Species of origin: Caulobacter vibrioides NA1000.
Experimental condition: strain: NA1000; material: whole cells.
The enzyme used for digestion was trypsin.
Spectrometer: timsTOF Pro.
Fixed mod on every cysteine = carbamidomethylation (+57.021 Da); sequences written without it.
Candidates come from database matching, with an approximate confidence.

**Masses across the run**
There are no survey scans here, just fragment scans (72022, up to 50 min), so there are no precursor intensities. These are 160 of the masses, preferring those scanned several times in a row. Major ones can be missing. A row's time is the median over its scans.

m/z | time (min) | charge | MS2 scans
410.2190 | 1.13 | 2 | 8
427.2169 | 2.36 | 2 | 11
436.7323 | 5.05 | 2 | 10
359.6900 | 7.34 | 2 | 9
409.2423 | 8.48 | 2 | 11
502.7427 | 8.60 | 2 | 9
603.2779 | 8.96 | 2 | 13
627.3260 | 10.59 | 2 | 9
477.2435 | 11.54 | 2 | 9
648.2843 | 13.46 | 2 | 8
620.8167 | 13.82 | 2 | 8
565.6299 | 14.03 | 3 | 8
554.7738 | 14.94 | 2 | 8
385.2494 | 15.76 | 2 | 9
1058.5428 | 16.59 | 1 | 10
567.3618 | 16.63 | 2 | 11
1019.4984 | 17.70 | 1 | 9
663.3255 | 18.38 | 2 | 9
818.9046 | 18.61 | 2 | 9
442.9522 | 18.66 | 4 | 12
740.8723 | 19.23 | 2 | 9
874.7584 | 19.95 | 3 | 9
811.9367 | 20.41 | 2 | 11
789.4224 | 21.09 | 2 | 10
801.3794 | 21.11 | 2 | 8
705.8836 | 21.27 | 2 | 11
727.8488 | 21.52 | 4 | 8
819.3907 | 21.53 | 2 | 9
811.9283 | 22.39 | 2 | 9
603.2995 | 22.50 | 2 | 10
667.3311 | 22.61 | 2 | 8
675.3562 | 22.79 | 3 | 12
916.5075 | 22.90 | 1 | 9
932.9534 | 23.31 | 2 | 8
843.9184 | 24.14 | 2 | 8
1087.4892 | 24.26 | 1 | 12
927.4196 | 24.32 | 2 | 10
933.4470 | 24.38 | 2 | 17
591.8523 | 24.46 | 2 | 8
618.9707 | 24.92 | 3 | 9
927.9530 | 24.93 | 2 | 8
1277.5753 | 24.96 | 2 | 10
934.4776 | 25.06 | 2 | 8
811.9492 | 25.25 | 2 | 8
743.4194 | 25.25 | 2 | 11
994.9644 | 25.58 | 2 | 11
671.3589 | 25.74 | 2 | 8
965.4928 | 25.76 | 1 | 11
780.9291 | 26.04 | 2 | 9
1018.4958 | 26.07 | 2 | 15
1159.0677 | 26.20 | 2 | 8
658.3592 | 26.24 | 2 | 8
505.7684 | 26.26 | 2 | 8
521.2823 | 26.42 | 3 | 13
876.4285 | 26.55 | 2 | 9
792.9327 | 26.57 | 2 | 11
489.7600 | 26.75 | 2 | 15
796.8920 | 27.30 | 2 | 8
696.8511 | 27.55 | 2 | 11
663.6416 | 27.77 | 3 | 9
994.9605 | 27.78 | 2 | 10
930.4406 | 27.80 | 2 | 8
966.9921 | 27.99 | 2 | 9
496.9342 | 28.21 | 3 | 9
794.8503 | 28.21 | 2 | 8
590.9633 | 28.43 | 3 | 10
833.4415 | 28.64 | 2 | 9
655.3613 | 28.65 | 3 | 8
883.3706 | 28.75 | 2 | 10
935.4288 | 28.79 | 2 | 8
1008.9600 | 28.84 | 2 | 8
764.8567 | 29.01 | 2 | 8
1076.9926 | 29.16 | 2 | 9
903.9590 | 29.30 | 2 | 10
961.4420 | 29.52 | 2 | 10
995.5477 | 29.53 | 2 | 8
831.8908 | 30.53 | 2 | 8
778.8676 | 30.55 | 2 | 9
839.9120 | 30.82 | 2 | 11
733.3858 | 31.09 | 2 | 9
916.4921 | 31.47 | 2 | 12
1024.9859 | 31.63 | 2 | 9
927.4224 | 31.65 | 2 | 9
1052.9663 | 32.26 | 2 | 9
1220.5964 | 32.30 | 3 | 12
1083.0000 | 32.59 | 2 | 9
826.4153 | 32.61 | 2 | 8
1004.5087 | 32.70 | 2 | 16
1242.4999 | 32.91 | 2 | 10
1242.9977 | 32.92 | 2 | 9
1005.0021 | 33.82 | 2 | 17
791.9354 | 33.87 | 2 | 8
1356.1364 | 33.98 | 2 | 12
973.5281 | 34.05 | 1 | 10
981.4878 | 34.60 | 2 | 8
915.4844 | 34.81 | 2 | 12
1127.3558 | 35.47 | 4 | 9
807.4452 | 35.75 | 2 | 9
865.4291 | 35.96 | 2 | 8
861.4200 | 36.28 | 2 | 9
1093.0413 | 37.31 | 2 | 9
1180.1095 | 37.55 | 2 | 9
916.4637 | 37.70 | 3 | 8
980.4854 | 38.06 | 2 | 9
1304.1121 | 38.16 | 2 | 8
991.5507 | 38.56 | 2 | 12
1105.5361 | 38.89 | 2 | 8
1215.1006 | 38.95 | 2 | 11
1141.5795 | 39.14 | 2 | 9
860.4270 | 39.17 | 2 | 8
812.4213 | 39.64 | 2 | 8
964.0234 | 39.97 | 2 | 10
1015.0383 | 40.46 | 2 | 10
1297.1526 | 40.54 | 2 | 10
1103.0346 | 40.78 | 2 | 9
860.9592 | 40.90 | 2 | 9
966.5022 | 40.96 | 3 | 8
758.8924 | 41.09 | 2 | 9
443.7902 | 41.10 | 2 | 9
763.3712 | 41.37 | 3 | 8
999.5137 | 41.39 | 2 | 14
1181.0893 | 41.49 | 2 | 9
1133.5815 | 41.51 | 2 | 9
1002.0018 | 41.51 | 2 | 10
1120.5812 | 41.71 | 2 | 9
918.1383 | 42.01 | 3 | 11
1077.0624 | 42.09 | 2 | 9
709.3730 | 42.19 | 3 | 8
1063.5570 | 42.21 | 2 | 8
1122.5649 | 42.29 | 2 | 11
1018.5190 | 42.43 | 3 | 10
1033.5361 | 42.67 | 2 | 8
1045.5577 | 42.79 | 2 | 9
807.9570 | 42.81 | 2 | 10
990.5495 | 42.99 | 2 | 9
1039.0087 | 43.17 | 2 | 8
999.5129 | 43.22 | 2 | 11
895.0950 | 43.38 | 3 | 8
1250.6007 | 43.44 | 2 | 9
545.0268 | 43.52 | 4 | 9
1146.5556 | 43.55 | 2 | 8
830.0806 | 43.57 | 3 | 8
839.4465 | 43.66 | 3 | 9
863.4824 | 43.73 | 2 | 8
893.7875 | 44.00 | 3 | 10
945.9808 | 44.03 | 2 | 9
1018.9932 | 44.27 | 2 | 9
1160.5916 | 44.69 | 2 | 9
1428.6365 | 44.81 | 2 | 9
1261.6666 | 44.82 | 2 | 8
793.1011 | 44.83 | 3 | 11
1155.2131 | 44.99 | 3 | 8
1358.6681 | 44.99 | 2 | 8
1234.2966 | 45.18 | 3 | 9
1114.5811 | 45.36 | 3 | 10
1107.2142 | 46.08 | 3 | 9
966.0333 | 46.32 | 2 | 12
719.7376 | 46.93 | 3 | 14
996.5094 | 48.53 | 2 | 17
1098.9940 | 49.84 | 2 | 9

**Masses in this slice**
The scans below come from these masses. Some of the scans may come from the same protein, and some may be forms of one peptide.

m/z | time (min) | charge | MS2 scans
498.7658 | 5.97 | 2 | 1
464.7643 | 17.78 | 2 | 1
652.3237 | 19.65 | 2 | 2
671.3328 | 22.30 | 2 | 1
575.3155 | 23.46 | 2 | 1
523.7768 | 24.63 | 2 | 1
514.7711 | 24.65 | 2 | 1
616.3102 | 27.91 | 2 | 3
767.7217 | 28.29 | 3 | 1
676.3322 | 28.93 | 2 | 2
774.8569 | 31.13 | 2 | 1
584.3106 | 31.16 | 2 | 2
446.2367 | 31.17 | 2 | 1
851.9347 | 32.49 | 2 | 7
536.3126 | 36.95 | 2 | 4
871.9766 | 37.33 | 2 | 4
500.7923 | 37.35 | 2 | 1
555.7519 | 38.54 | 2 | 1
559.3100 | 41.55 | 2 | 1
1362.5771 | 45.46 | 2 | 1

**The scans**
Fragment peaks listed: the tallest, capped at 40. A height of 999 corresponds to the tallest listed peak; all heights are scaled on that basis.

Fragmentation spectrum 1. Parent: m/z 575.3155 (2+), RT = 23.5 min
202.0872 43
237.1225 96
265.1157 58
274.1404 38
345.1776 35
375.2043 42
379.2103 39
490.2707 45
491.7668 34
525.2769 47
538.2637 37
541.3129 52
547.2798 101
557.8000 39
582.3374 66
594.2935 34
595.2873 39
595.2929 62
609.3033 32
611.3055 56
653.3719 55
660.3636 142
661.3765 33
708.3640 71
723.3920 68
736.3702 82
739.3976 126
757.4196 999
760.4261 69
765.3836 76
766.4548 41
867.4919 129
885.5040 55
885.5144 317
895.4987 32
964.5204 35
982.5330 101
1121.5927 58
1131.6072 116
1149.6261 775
ID: YTKPLANQSK [75%]
Marked peaks: 547.28 -> y5, 274.14 -> y5^2, 660.36 -> y6, 757.42 -> y7, 379.21 -> y7^2, 885.51 -> y8, 265.12 -> b2, 490.27 -> b4, 345.18 -> y3-NH3, 739.40 -> y7-H2O, 867.49 -> y8-H2O, 375.20 -> b3-H2O, 237.12 -> a2, 1149.63 -> prec

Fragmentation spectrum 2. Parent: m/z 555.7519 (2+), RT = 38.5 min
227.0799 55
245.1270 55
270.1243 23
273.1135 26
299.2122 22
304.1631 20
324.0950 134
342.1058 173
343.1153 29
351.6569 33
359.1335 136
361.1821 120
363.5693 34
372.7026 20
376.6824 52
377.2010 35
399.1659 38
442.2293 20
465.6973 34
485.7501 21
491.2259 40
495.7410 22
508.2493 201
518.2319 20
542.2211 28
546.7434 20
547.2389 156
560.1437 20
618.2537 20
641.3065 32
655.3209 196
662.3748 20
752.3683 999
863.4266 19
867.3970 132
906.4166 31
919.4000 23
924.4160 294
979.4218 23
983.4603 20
ID: WGDPFFADR [99%]
Marked peaks: 361.18 -> y3, 508.25 -> y4, 655.32 -> y5, 752.37 -> y6, 867.40 -> y7, 924.42 -> y8, 359.13 -> b3, 491.23 -> y4-NH3, 546.74 -> prec-H2O^2, 547.24 -> prec-NH3^2, 245.13 -> int(PF)

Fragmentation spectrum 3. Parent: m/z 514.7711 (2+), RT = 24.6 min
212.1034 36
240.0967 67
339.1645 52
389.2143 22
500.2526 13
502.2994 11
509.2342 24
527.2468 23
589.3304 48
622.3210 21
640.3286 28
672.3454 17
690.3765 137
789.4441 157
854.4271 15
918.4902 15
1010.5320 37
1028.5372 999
ID: QE(-18.01)VTSIVDR [70%]
Marked peaks: 389.21 -> y3, 502.30 -> y4, 589.33 -> y5, 690.38 -> y6, 789.44 -> y7, 240.10 -> b2, 339.16 -> b3, 527.25 -> b5, 640.33 -> b6, 854.43 -> b8, 509.23 -> b5-H2O, 622.32 -> b6-H2O, 212.10 -> a2, 1028.54 -> prec

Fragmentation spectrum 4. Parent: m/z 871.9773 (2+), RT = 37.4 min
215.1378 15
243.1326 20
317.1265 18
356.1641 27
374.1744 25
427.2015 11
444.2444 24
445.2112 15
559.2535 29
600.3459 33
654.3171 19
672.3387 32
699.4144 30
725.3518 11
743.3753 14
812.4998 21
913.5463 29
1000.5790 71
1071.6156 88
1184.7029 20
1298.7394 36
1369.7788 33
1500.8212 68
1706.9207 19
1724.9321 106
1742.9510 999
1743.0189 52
ID: EIMANLASTIVRPEAK [99%]
Marked peaks: 444.24 -> y4, 600.35 -> y5, 699.41 -> y6, 812.50 -> y7, 913.55 -> y8, 1000.58 -> y9, 1071.62 -> y10, 1184.70 -> y11, 1298.74 -> y12, 1369.78 -> y13, 1500.82 -> y14, 243.13 -> b2, 374.17 -> b3, 445.21 -> b4, 559.25 -> b5, 672.34 -> b6, 743.38 -> b7, 356.16 -> b3-H2O, 427.20 -> b4-H2O, 215.14 -> a2, 1742.95 -> prec, 317.13 -> int(MAN)

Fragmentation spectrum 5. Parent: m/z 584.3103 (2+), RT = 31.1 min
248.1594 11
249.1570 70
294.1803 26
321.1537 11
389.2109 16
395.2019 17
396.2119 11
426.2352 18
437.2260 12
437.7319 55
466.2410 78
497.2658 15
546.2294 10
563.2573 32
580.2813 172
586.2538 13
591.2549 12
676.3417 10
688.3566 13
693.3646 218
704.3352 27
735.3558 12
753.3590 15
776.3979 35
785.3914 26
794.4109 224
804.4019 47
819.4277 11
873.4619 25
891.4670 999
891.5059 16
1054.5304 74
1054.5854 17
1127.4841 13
ID: LYPTLNAGYR [99%]
Marked peaks: 395.20 -> y3, 466.24 -> y4, 580.28 -> y5, 693.36 -> y6, 794.41 -> y7, 891.47 -> y8, 1054.53 -> y9, 321.15 -> y2-NH3, 563.26 -> y5-NH3, 676.34 -> y6-NH3, 776.40 -> y7-H2O, 873.46 -> y8-H2O, 437.23 -> y8-H2O^2, 249.16 -> a2, 426.24 -> int(PTLN), 497.27 -> int(PTLNA)

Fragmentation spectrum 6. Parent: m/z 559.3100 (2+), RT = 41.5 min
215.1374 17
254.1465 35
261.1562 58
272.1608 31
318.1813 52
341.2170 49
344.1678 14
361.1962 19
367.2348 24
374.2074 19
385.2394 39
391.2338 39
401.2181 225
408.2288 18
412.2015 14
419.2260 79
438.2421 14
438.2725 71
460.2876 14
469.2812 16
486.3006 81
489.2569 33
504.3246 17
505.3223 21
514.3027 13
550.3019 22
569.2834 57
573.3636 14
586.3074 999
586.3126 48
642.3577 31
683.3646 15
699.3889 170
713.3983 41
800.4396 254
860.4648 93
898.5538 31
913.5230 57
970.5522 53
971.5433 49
ID: FGLTIPQWR [99%]
Marked peaks: 361.20 -> y2, 489.26 -> y3, 586.31 -> y4, 699.39 -> y5, 800.44 -> y6, 913.52 -> y7, 970.55 -> y8, 318.18 -> b3, 419.23 -> b4, 344.17 -> y2-NH3, 569.28 -> y4-NH3, 401.22 -> b4-H2O, 514.30 -> b5-H2O, 391.23 -> a4, 550.30 -> prec-H2O^2, 215.14 -> int(LT), 272.16 -> int(GLT)

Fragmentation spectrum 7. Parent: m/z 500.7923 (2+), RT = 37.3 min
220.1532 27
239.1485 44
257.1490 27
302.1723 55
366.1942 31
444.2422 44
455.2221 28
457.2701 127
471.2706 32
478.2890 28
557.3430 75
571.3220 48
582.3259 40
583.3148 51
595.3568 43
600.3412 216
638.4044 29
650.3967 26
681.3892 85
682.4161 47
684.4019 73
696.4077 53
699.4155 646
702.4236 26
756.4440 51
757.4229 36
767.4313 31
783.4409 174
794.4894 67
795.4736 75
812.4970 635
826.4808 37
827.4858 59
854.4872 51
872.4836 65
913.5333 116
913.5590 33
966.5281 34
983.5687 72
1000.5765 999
Relative to scan 4, this peptide measures about 742.37 Da lighter. The peaks in common include that scan's y4, y5, y6, y7 and y8.
ID: STIVRPEAK [99%]
Marked peaks: 444.24 -> y4, 600.34 -> y5, 699.42 -> y6, 812.50 -> y7, 913.56 -> y8, 457.27 -> y8^2, 302.17 -> b3, 557.34 -> b5, 783.44 -> b7, 854.49 -> b8, 582.33 -> y5-H2O, 583.31 -> y5-NH3, 794.49 -> y7-H2O, 795.47 -> y7-NH3, 826.48 -> a8, 1000.58 -> prec

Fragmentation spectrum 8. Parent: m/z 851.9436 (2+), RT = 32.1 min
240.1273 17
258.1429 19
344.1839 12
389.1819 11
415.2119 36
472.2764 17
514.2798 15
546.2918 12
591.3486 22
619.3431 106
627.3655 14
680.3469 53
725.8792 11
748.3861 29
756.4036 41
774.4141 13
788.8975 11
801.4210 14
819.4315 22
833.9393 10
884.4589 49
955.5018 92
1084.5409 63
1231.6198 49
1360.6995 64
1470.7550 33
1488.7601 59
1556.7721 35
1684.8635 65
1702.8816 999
ID: TIEKFEAGAEIVMHK [99%]
Marked peaks: 415.21 -> y3, 514.28 -> y4, 627.37 -> y5, 756.40 -> y6, 884.46 -> y8, 955.50 -> y9, 1084.54 -> y10, 1231.62 -> y11, 680.35 -> y12^2, 1488.76 -> y13, 801.42 -> y14^2, 344.18 -> b3, 472.28 -> b4, 619.34 -> b5, 748.39 -> b6, 819.43 -> b7, 1556.77 -> b14, 1470.76 -> y13-H2O, 591.35 -> a5, 1702.88 -> prec

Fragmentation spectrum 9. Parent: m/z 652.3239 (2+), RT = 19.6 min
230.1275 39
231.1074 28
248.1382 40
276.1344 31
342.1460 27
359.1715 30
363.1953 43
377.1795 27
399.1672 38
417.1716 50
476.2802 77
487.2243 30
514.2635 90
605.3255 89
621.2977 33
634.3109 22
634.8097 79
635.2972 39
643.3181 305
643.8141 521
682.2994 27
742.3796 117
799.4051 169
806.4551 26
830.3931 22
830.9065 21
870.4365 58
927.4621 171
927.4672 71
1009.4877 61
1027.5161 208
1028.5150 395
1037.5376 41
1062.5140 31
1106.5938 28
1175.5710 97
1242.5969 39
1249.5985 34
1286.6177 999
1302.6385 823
ID: QFTGAGHELTSR [99%]
Marked peaks: 363.20 -> y3, 476.28 -> y4, 605.33 -> y5, 742.38 -> y6, 799.41 -> y7, 870.44 -> y8, 927.46 -> y9, 1028.52 -> y10, 1175.57 -> y11, 276.13 -> b2, 377.18 -> b3, 359.17 -> b3-H2O, 417.17 -> b4-NH3, 487.22 -> b5-H2O, 682.30 -> b7-NH3, 248.14 -> a2, 643.32 -> prec-H2O^2, 643.81 -> prec-NH3^2

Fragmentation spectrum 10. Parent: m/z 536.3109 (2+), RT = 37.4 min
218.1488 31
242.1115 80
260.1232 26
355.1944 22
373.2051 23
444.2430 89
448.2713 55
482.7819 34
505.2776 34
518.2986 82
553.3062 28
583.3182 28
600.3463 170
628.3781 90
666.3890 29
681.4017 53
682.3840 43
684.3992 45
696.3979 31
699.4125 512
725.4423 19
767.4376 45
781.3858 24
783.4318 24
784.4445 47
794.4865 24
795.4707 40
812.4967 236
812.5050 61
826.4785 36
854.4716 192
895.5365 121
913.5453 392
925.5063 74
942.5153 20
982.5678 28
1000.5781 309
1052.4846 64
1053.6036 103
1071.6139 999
Relative to scan 7, this peptide measures about 71.04 Da heavier. Recurring here: that scan's y4, y5, y6, y7 and y8. Moved by the same mass: that scan's b3 to 373.21 (b4 here), b5 to 628.38 (b6 here), b7 to 854.47 (b8 here), b8 to 925.51 (b9 here).
ID: ASTIVRPEAK [99%]
Marked peaks: 218.15 -> y2, 444.24 -> y4, 600.35 -> y5, 699.41 -> y6, 812.50 -> y7, 913.55 -> y8, 1000.58 -> y9, 260.12 -> b3, 373.21 -> b4, 628.38 -> b6, 854.47 -> b8, 925.51 -> b9, 583.32 -> y5-NH3, 681.40 -> y6-H2O, 682.38 -> y6-NH3, 794.49 -> y7-H2O, 795.47 -> y7-NH3, 895.54 -> y8-H2O, 448.27 -> y8-H2O^2, 982.57 -> y9-H2O, 242.11 -> b3-H2O, 355.19 -> b4-H2O, 826.48 -> a8, 1071.61 -> prec

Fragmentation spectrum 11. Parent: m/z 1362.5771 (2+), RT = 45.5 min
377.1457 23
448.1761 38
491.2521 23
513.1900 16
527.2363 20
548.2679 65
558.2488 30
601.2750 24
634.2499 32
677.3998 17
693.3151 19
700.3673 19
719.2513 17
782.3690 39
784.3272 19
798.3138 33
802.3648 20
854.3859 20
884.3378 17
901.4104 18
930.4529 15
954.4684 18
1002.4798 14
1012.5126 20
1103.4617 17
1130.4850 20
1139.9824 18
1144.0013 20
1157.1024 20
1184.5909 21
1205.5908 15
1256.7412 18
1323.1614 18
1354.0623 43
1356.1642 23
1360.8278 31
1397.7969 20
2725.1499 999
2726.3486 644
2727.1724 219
ID: GGDAFADYSAGASDFYEAFSFGSEQK [90%]
Marked peaks: 491.25 -> y4, 548.27 -> y5, 782.37 -> y7, 1103.46 -> y20^2, 448.18 -> b5, 634.25 -> b7, 884.34 -> b9, 1130.49 -> y21-NH3^2, 1354.06 -> prec-NH3^2

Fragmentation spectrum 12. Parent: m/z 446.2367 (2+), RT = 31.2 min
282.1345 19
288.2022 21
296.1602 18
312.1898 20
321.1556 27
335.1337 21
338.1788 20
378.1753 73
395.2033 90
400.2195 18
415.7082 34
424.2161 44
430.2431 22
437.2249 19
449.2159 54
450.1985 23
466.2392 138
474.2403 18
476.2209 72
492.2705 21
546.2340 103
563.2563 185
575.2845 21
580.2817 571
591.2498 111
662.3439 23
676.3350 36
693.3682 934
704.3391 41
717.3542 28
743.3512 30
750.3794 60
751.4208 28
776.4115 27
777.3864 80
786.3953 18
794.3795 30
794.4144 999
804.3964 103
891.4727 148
Relative to scan 5, the neutral mass is about 276.15 Da lighter. Recurring here: that scan's y3, y4, y5, y6 and y7.
ID: PTLNAGYR [99%]
Marked peaks: 338.18 -> y2, 395.20 -> y3, 466.24 -> y4, 580.28 -> y5, 693.37 -> y6, 794.41 -> y7, 312.19 -> b3, 717.35 -> b7, 321.16 -> y2-NH3, 378.18 -> y3-NH3, 449.22 -> y4-NH3, 563.26 -> y5-NH3, 282.13 -> y5-NH3^2, 676.34 -> y6-NH3, 776.41 -> y7-H2O, 777.39 -> y7-NH3, 437.22 -> prec-H2O^2, 400.22 -> int(TLNA)

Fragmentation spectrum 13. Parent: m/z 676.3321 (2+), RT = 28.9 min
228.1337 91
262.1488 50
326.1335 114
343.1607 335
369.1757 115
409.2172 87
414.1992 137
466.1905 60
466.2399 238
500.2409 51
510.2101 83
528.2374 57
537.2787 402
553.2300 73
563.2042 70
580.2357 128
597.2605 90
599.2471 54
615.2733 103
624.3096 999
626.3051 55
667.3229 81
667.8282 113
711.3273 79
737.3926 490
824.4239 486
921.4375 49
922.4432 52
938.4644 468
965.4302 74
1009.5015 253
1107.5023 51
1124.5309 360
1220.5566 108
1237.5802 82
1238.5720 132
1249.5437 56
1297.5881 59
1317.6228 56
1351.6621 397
ID: LNDANSLSAGFSR [99%]
Marked peaks: 262.15 -> y2, 409.22 -> y3, 466.24 -> y4, 537.28 -> y5, 624.31 -> y6, 737.39 -> y7, 824.42 -> y8, 938.46 -> y9, 1009.50 -> y10, 1124.53 -> y11, 1238.57 -> y12, 228.13 -> b2, 343.16 -> b3, 414.20 -> b4, 528.24 -> b5, 615.27 -> b6, 921.44 -> y9-NH3, 1107.50 -> y11-NH3, 1220.56 -> y12-H2O, 326.13 -> b3-NH3, 597.26 -> b6-H2O, 711.33 -> b7-NH3, 667.32 -> prec-H2O^2, 1351.66 -> prec, 667.83 -> prec-H2O^2 13C, 922.44 -> y9-NH3 13C

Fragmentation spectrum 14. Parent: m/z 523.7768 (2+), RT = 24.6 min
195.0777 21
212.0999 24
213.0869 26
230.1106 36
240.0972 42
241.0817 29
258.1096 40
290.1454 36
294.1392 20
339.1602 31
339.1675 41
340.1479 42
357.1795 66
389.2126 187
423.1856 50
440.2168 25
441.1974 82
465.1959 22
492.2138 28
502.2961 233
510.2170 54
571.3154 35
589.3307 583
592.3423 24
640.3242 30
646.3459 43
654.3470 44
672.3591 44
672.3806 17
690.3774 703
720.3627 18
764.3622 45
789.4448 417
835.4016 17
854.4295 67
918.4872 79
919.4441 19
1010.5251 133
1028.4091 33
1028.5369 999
ID: QEVTSIVDR [99%]
Marked peaks: 290.15 -> y2, 389.21 -> y3, 502.30 -> y4, 589.33 -> y5, 690.38 -> y6, 789.44 -> y7, 918.49 -> y8, 258.11 -> b2, 357.18 -> b3, 571.32 -> y5-H2O, 672.36 -> y6-H2O, 240.10 -> b2-H2O, 241.08 -> b2-NH3, 339.17 -> b3-H2O, 340.15 -> b3-NH3, 440.22 -> b4-H2O, 441.20 -> b4-NH3, 640.32 -> b6-H2O, 854.43 -> b8-H2O, 230.11 -> a2

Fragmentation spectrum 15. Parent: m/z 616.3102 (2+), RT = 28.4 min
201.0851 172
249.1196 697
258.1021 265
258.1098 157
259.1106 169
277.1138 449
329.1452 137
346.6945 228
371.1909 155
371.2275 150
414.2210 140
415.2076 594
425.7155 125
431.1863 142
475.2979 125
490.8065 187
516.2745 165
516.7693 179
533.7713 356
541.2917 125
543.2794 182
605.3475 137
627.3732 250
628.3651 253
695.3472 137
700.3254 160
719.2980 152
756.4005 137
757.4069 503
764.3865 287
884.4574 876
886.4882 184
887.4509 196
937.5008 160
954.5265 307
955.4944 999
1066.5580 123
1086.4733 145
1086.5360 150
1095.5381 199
Against scan 8, the neutral mass is about 471.27 Da lighter. The peaks in common include that scan's y3, y6, y8 and y9. Shifted by that mass: that scan's b6 to 277.11 (b2 here).
ID: FEAGAEIVMHK [99%]
Marked peaks: 415.21 -> y3, 756.40 -> y6, 414.22 -> y7^2, 884.46 -> y8, 955.49 -> y9, 277.11 -> b2, 533.77 -> y10-H2O^2, 700.33 -> b7-H2O, 249.12 -> a2, 201.09 -> int(EA), 329.15 -> int(EAGA), 371.19 -> int(GAEI)

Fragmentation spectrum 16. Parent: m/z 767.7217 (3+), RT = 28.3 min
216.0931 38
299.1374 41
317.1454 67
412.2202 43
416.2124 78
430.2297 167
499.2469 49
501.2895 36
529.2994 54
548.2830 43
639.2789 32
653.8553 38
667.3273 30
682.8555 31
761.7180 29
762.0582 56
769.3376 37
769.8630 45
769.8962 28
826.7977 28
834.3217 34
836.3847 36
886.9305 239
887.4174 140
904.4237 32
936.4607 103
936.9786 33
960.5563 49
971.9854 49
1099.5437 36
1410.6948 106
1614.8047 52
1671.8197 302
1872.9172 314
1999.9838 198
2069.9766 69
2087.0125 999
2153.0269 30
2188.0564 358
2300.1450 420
ID: ITSGAVTGGFSEQKLESDRYR [99%]
Marked peaks: 1410.69 -> y11, 1614.80 -> y13, 1671.82 -> y14, 886.93 -> y15^2, 936.46 -> y16^2, 971.99 -> y17^2, 1999.98 -> y18, 667.33 -> y18^3, 2087.01 -> y19, 2188.06 -> y20, 430.23 -> b5, 529.30 -> b6, 2069.98 -> y19-NH3, 412.22 -> b5-H2O, 761.72 -> prec-H2O^3, 317.15 -> int(TSGA), 762.06 -> prec-H2O^3 13C

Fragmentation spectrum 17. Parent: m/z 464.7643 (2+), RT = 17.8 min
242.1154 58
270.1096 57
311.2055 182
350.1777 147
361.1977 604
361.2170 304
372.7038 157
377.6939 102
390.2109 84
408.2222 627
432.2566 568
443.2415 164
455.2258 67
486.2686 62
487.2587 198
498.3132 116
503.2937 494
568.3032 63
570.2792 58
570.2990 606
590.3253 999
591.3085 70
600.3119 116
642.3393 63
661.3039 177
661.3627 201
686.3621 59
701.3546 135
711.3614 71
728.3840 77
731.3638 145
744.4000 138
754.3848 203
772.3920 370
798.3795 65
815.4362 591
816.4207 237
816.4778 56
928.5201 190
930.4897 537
ID: LAT(-18.01)ASAAVSR [90%]
Marked peaks: 361.22 -> y3, 432.26 -> y4, 503.29 -> y5, 590.33 -> y6, 661.36 -> y7, 744.40 -> y8, 372.70 -> y8^2, 815.44 -> y9, 408.22 -> y9^2, 568.30 -> b7, 486.27 -> y5-NH3, 928.52 -> prec, 242.12 -> int(T(-18.01)AS)

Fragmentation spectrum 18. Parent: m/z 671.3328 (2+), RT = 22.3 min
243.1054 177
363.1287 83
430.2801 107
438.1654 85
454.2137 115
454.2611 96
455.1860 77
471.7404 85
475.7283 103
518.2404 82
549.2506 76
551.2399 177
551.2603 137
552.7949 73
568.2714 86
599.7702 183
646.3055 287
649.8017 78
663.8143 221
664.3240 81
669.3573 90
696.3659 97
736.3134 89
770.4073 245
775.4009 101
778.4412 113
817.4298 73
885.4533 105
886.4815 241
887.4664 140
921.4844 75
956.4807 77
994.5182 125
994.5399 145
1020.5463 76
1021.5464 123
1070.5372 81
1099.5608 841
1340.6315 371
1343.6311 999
ID: AGNPDLKPQVTDS [99%]
Marked peaks: 549.25 -> y5, 646.31 -> y6, 1099.56 -> y10, 243.11 -> b3, 455.19 -> b5, 568.27 -> b6, 696.37 -> b7, 921.48 -> b9, 1020.55 -> b10, 438.17 -> b5-NH3, 551.24 -> b6-NH3, 775.40 -> b8-H2O, 552.79 -> b11-NH3^2

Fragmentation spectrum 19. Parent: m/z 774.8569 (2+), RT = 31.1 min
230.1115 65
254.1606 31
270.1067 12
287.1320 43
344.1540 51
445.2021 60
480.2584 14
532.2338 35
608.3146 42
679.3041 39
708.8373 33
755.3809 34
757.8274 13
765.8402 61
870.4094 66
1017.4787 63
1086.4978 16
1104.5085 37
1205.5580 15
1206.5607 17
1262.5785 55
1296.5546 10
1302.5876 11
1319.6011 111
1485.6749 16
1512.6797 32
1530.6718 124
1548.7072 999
ID: PRPEQFDFSTGGPN [99%]
Marked peaks: 230.11 -> y2, 287.13 -> y3, 344.15 -> y4, 445.20 -> y5, 532.23 -> y6, 679.30 -> y7, 254.16 -> b2, 480.26 -> b4, 608.31 -> b5, 755.38 -> b6, 870.41 -> b7, 1017.48 -> b8, 1104.51 -> b9, 1205.56 -> b10, 1262.58 -> b11, 1319.60 -> b12, 270.11 -> y3-NH3, 1086.50 -> b9-H2O, 1548.71 -> prec, 1206.56 -> b10 13C

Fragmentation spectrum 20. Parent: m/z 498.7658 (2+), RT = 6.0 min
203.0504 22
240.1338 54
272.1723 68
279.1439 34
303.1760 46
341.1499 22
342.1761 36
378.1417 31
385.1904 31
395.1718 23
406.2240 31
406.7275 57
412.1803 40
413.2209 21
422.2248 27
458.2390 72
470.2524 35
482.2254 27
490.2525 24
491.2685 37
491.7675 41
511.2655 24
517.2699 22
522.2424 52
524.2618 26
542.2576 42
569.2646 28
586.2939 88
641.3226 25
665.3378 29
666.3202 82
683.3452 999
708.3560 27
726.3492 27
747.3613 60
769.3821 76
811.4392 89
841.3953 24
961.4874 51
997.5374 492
ID: GQKPQGEPR [99%]
Marked peaks: 272.17 -> y2, 458.24 -> y4, 586.29 -> y5, 683.35 -> y6, 342.18 -> y6^2, 811.44 -> y7, 406.22 -> y7^2, 470.25 -> y8^2, 569.26 -> y5-NH3, 665.34 -> y6-H2O, 666.32 -> y6-NH3, 490.25 -> prec-NH3^2, 412.18 -> int(PQGE)

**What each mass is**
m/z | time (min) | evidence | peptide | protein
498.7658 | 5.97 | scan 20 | GQKPQGEPR | DUF4136 domain-containing protein (A0A0H3C597)
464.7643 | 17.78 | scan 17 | LAT(-18.01)ASAAVSR | MarR-family transcriptional regulator (A0A0H3C9E7)
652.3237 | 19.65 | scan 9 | QFTGAGHELTSR | TonB-dependent receptor (A0A0H3C6P3)
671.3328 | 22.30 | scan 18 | AGNPDLKPQVTDS | TonB-dependent receptor (A0A0H3C6P3)
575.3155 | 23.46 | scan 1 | YTKPLANQSK (uncertain) | TonB-dependent receptor (A0A0H3C6P3), if the peptide is right
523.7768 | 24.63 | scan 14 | QEVTSIVDR | TonB-dependent receptor (A0A0H3C6P3)
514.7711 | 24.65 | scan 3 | QE(-18.01)VTSIVDR (uncertain) | TonB-dependent receptor (A0A0H3C6P3), if the peptide is right
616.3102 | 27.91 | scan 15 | FEAGAEIVMHK | DUF4136 domain-containing protein (A0A0H3C597)
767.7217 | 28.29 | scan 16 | ITSGAVTGGFSEQKLESDRYR | DUF4136 domain-containing protein (A0A0H3C597)
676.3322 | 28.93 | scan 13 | LNDANSLSAGFSR | TonB-dependent receptor (A0A0H3C6P3)
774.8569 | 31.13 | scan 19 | PRPEQFDFSTGGPN | TonB-dependent receptor (A0A0H3C6P3)
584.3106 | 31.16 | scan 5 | LYPTLNAGYR | TonB-dependent receptor (A0A0H3C6P3)
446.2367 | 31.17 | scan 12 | PTLNAGYR | TonB-dependent receptor (A0A0H3C6P3)
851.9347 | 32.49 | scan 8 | TIEKFEAGAEIVMHK | DUF4136 domain-containing protein (A0A0H3C597)
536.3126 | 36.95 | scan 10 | ASTIVRPEAK | DUF4136 domain-containing protein (A0A0H3C597)
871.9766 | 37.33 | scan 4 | EIMANLASTIVRPEAK | DUF4136 domain-containing protein (A0A0H3C597)
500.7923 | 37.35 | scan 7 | STIVRPEAK | DUF4136 domain-containing protein (A0A0H3C597)
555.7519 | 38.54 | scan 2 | WGDPFFADR | DUF4136 domain-containing protein (A0A0H3C597)
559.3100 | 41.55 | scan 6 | FGLTIPQWR | MarR-family transcriptional regulator (A0A0H3C9E7)
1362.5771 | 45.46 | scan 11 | GGDAFADYSAGASDFYEAFSFGSEQK | TonB-dependent receptor (A0A0H3C6P3)

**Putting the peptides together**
- Scans 2, 4, 7, 8, 10, 15, 16 and 20: 8 peptides of DUF4136 domain-containing protein (CCNA_00124, A0A0H3C597). These scans cover residues 31-51, 138-146, 151-174 and 180-195 of its 195 residues.
- Scans 5, 9, 11, 12, 13, 14, 18 and 19: 8 peptides of TonB-dependent receptor (CCNA_00858, A0A0H3C6P3). These scans cover residues 214-222, 318-329, 340-365, 470-492, 516-528 and 724-737 of its 737 residues. Scans 1 and 3 may belong here too.
- Scans 6 and 17: 2 peptides of MarR-family transcriptional regulator (CCNA_02270, A0A0H3C9E7). These scans cover residues 30-39 and 49-57 of its 169 residues.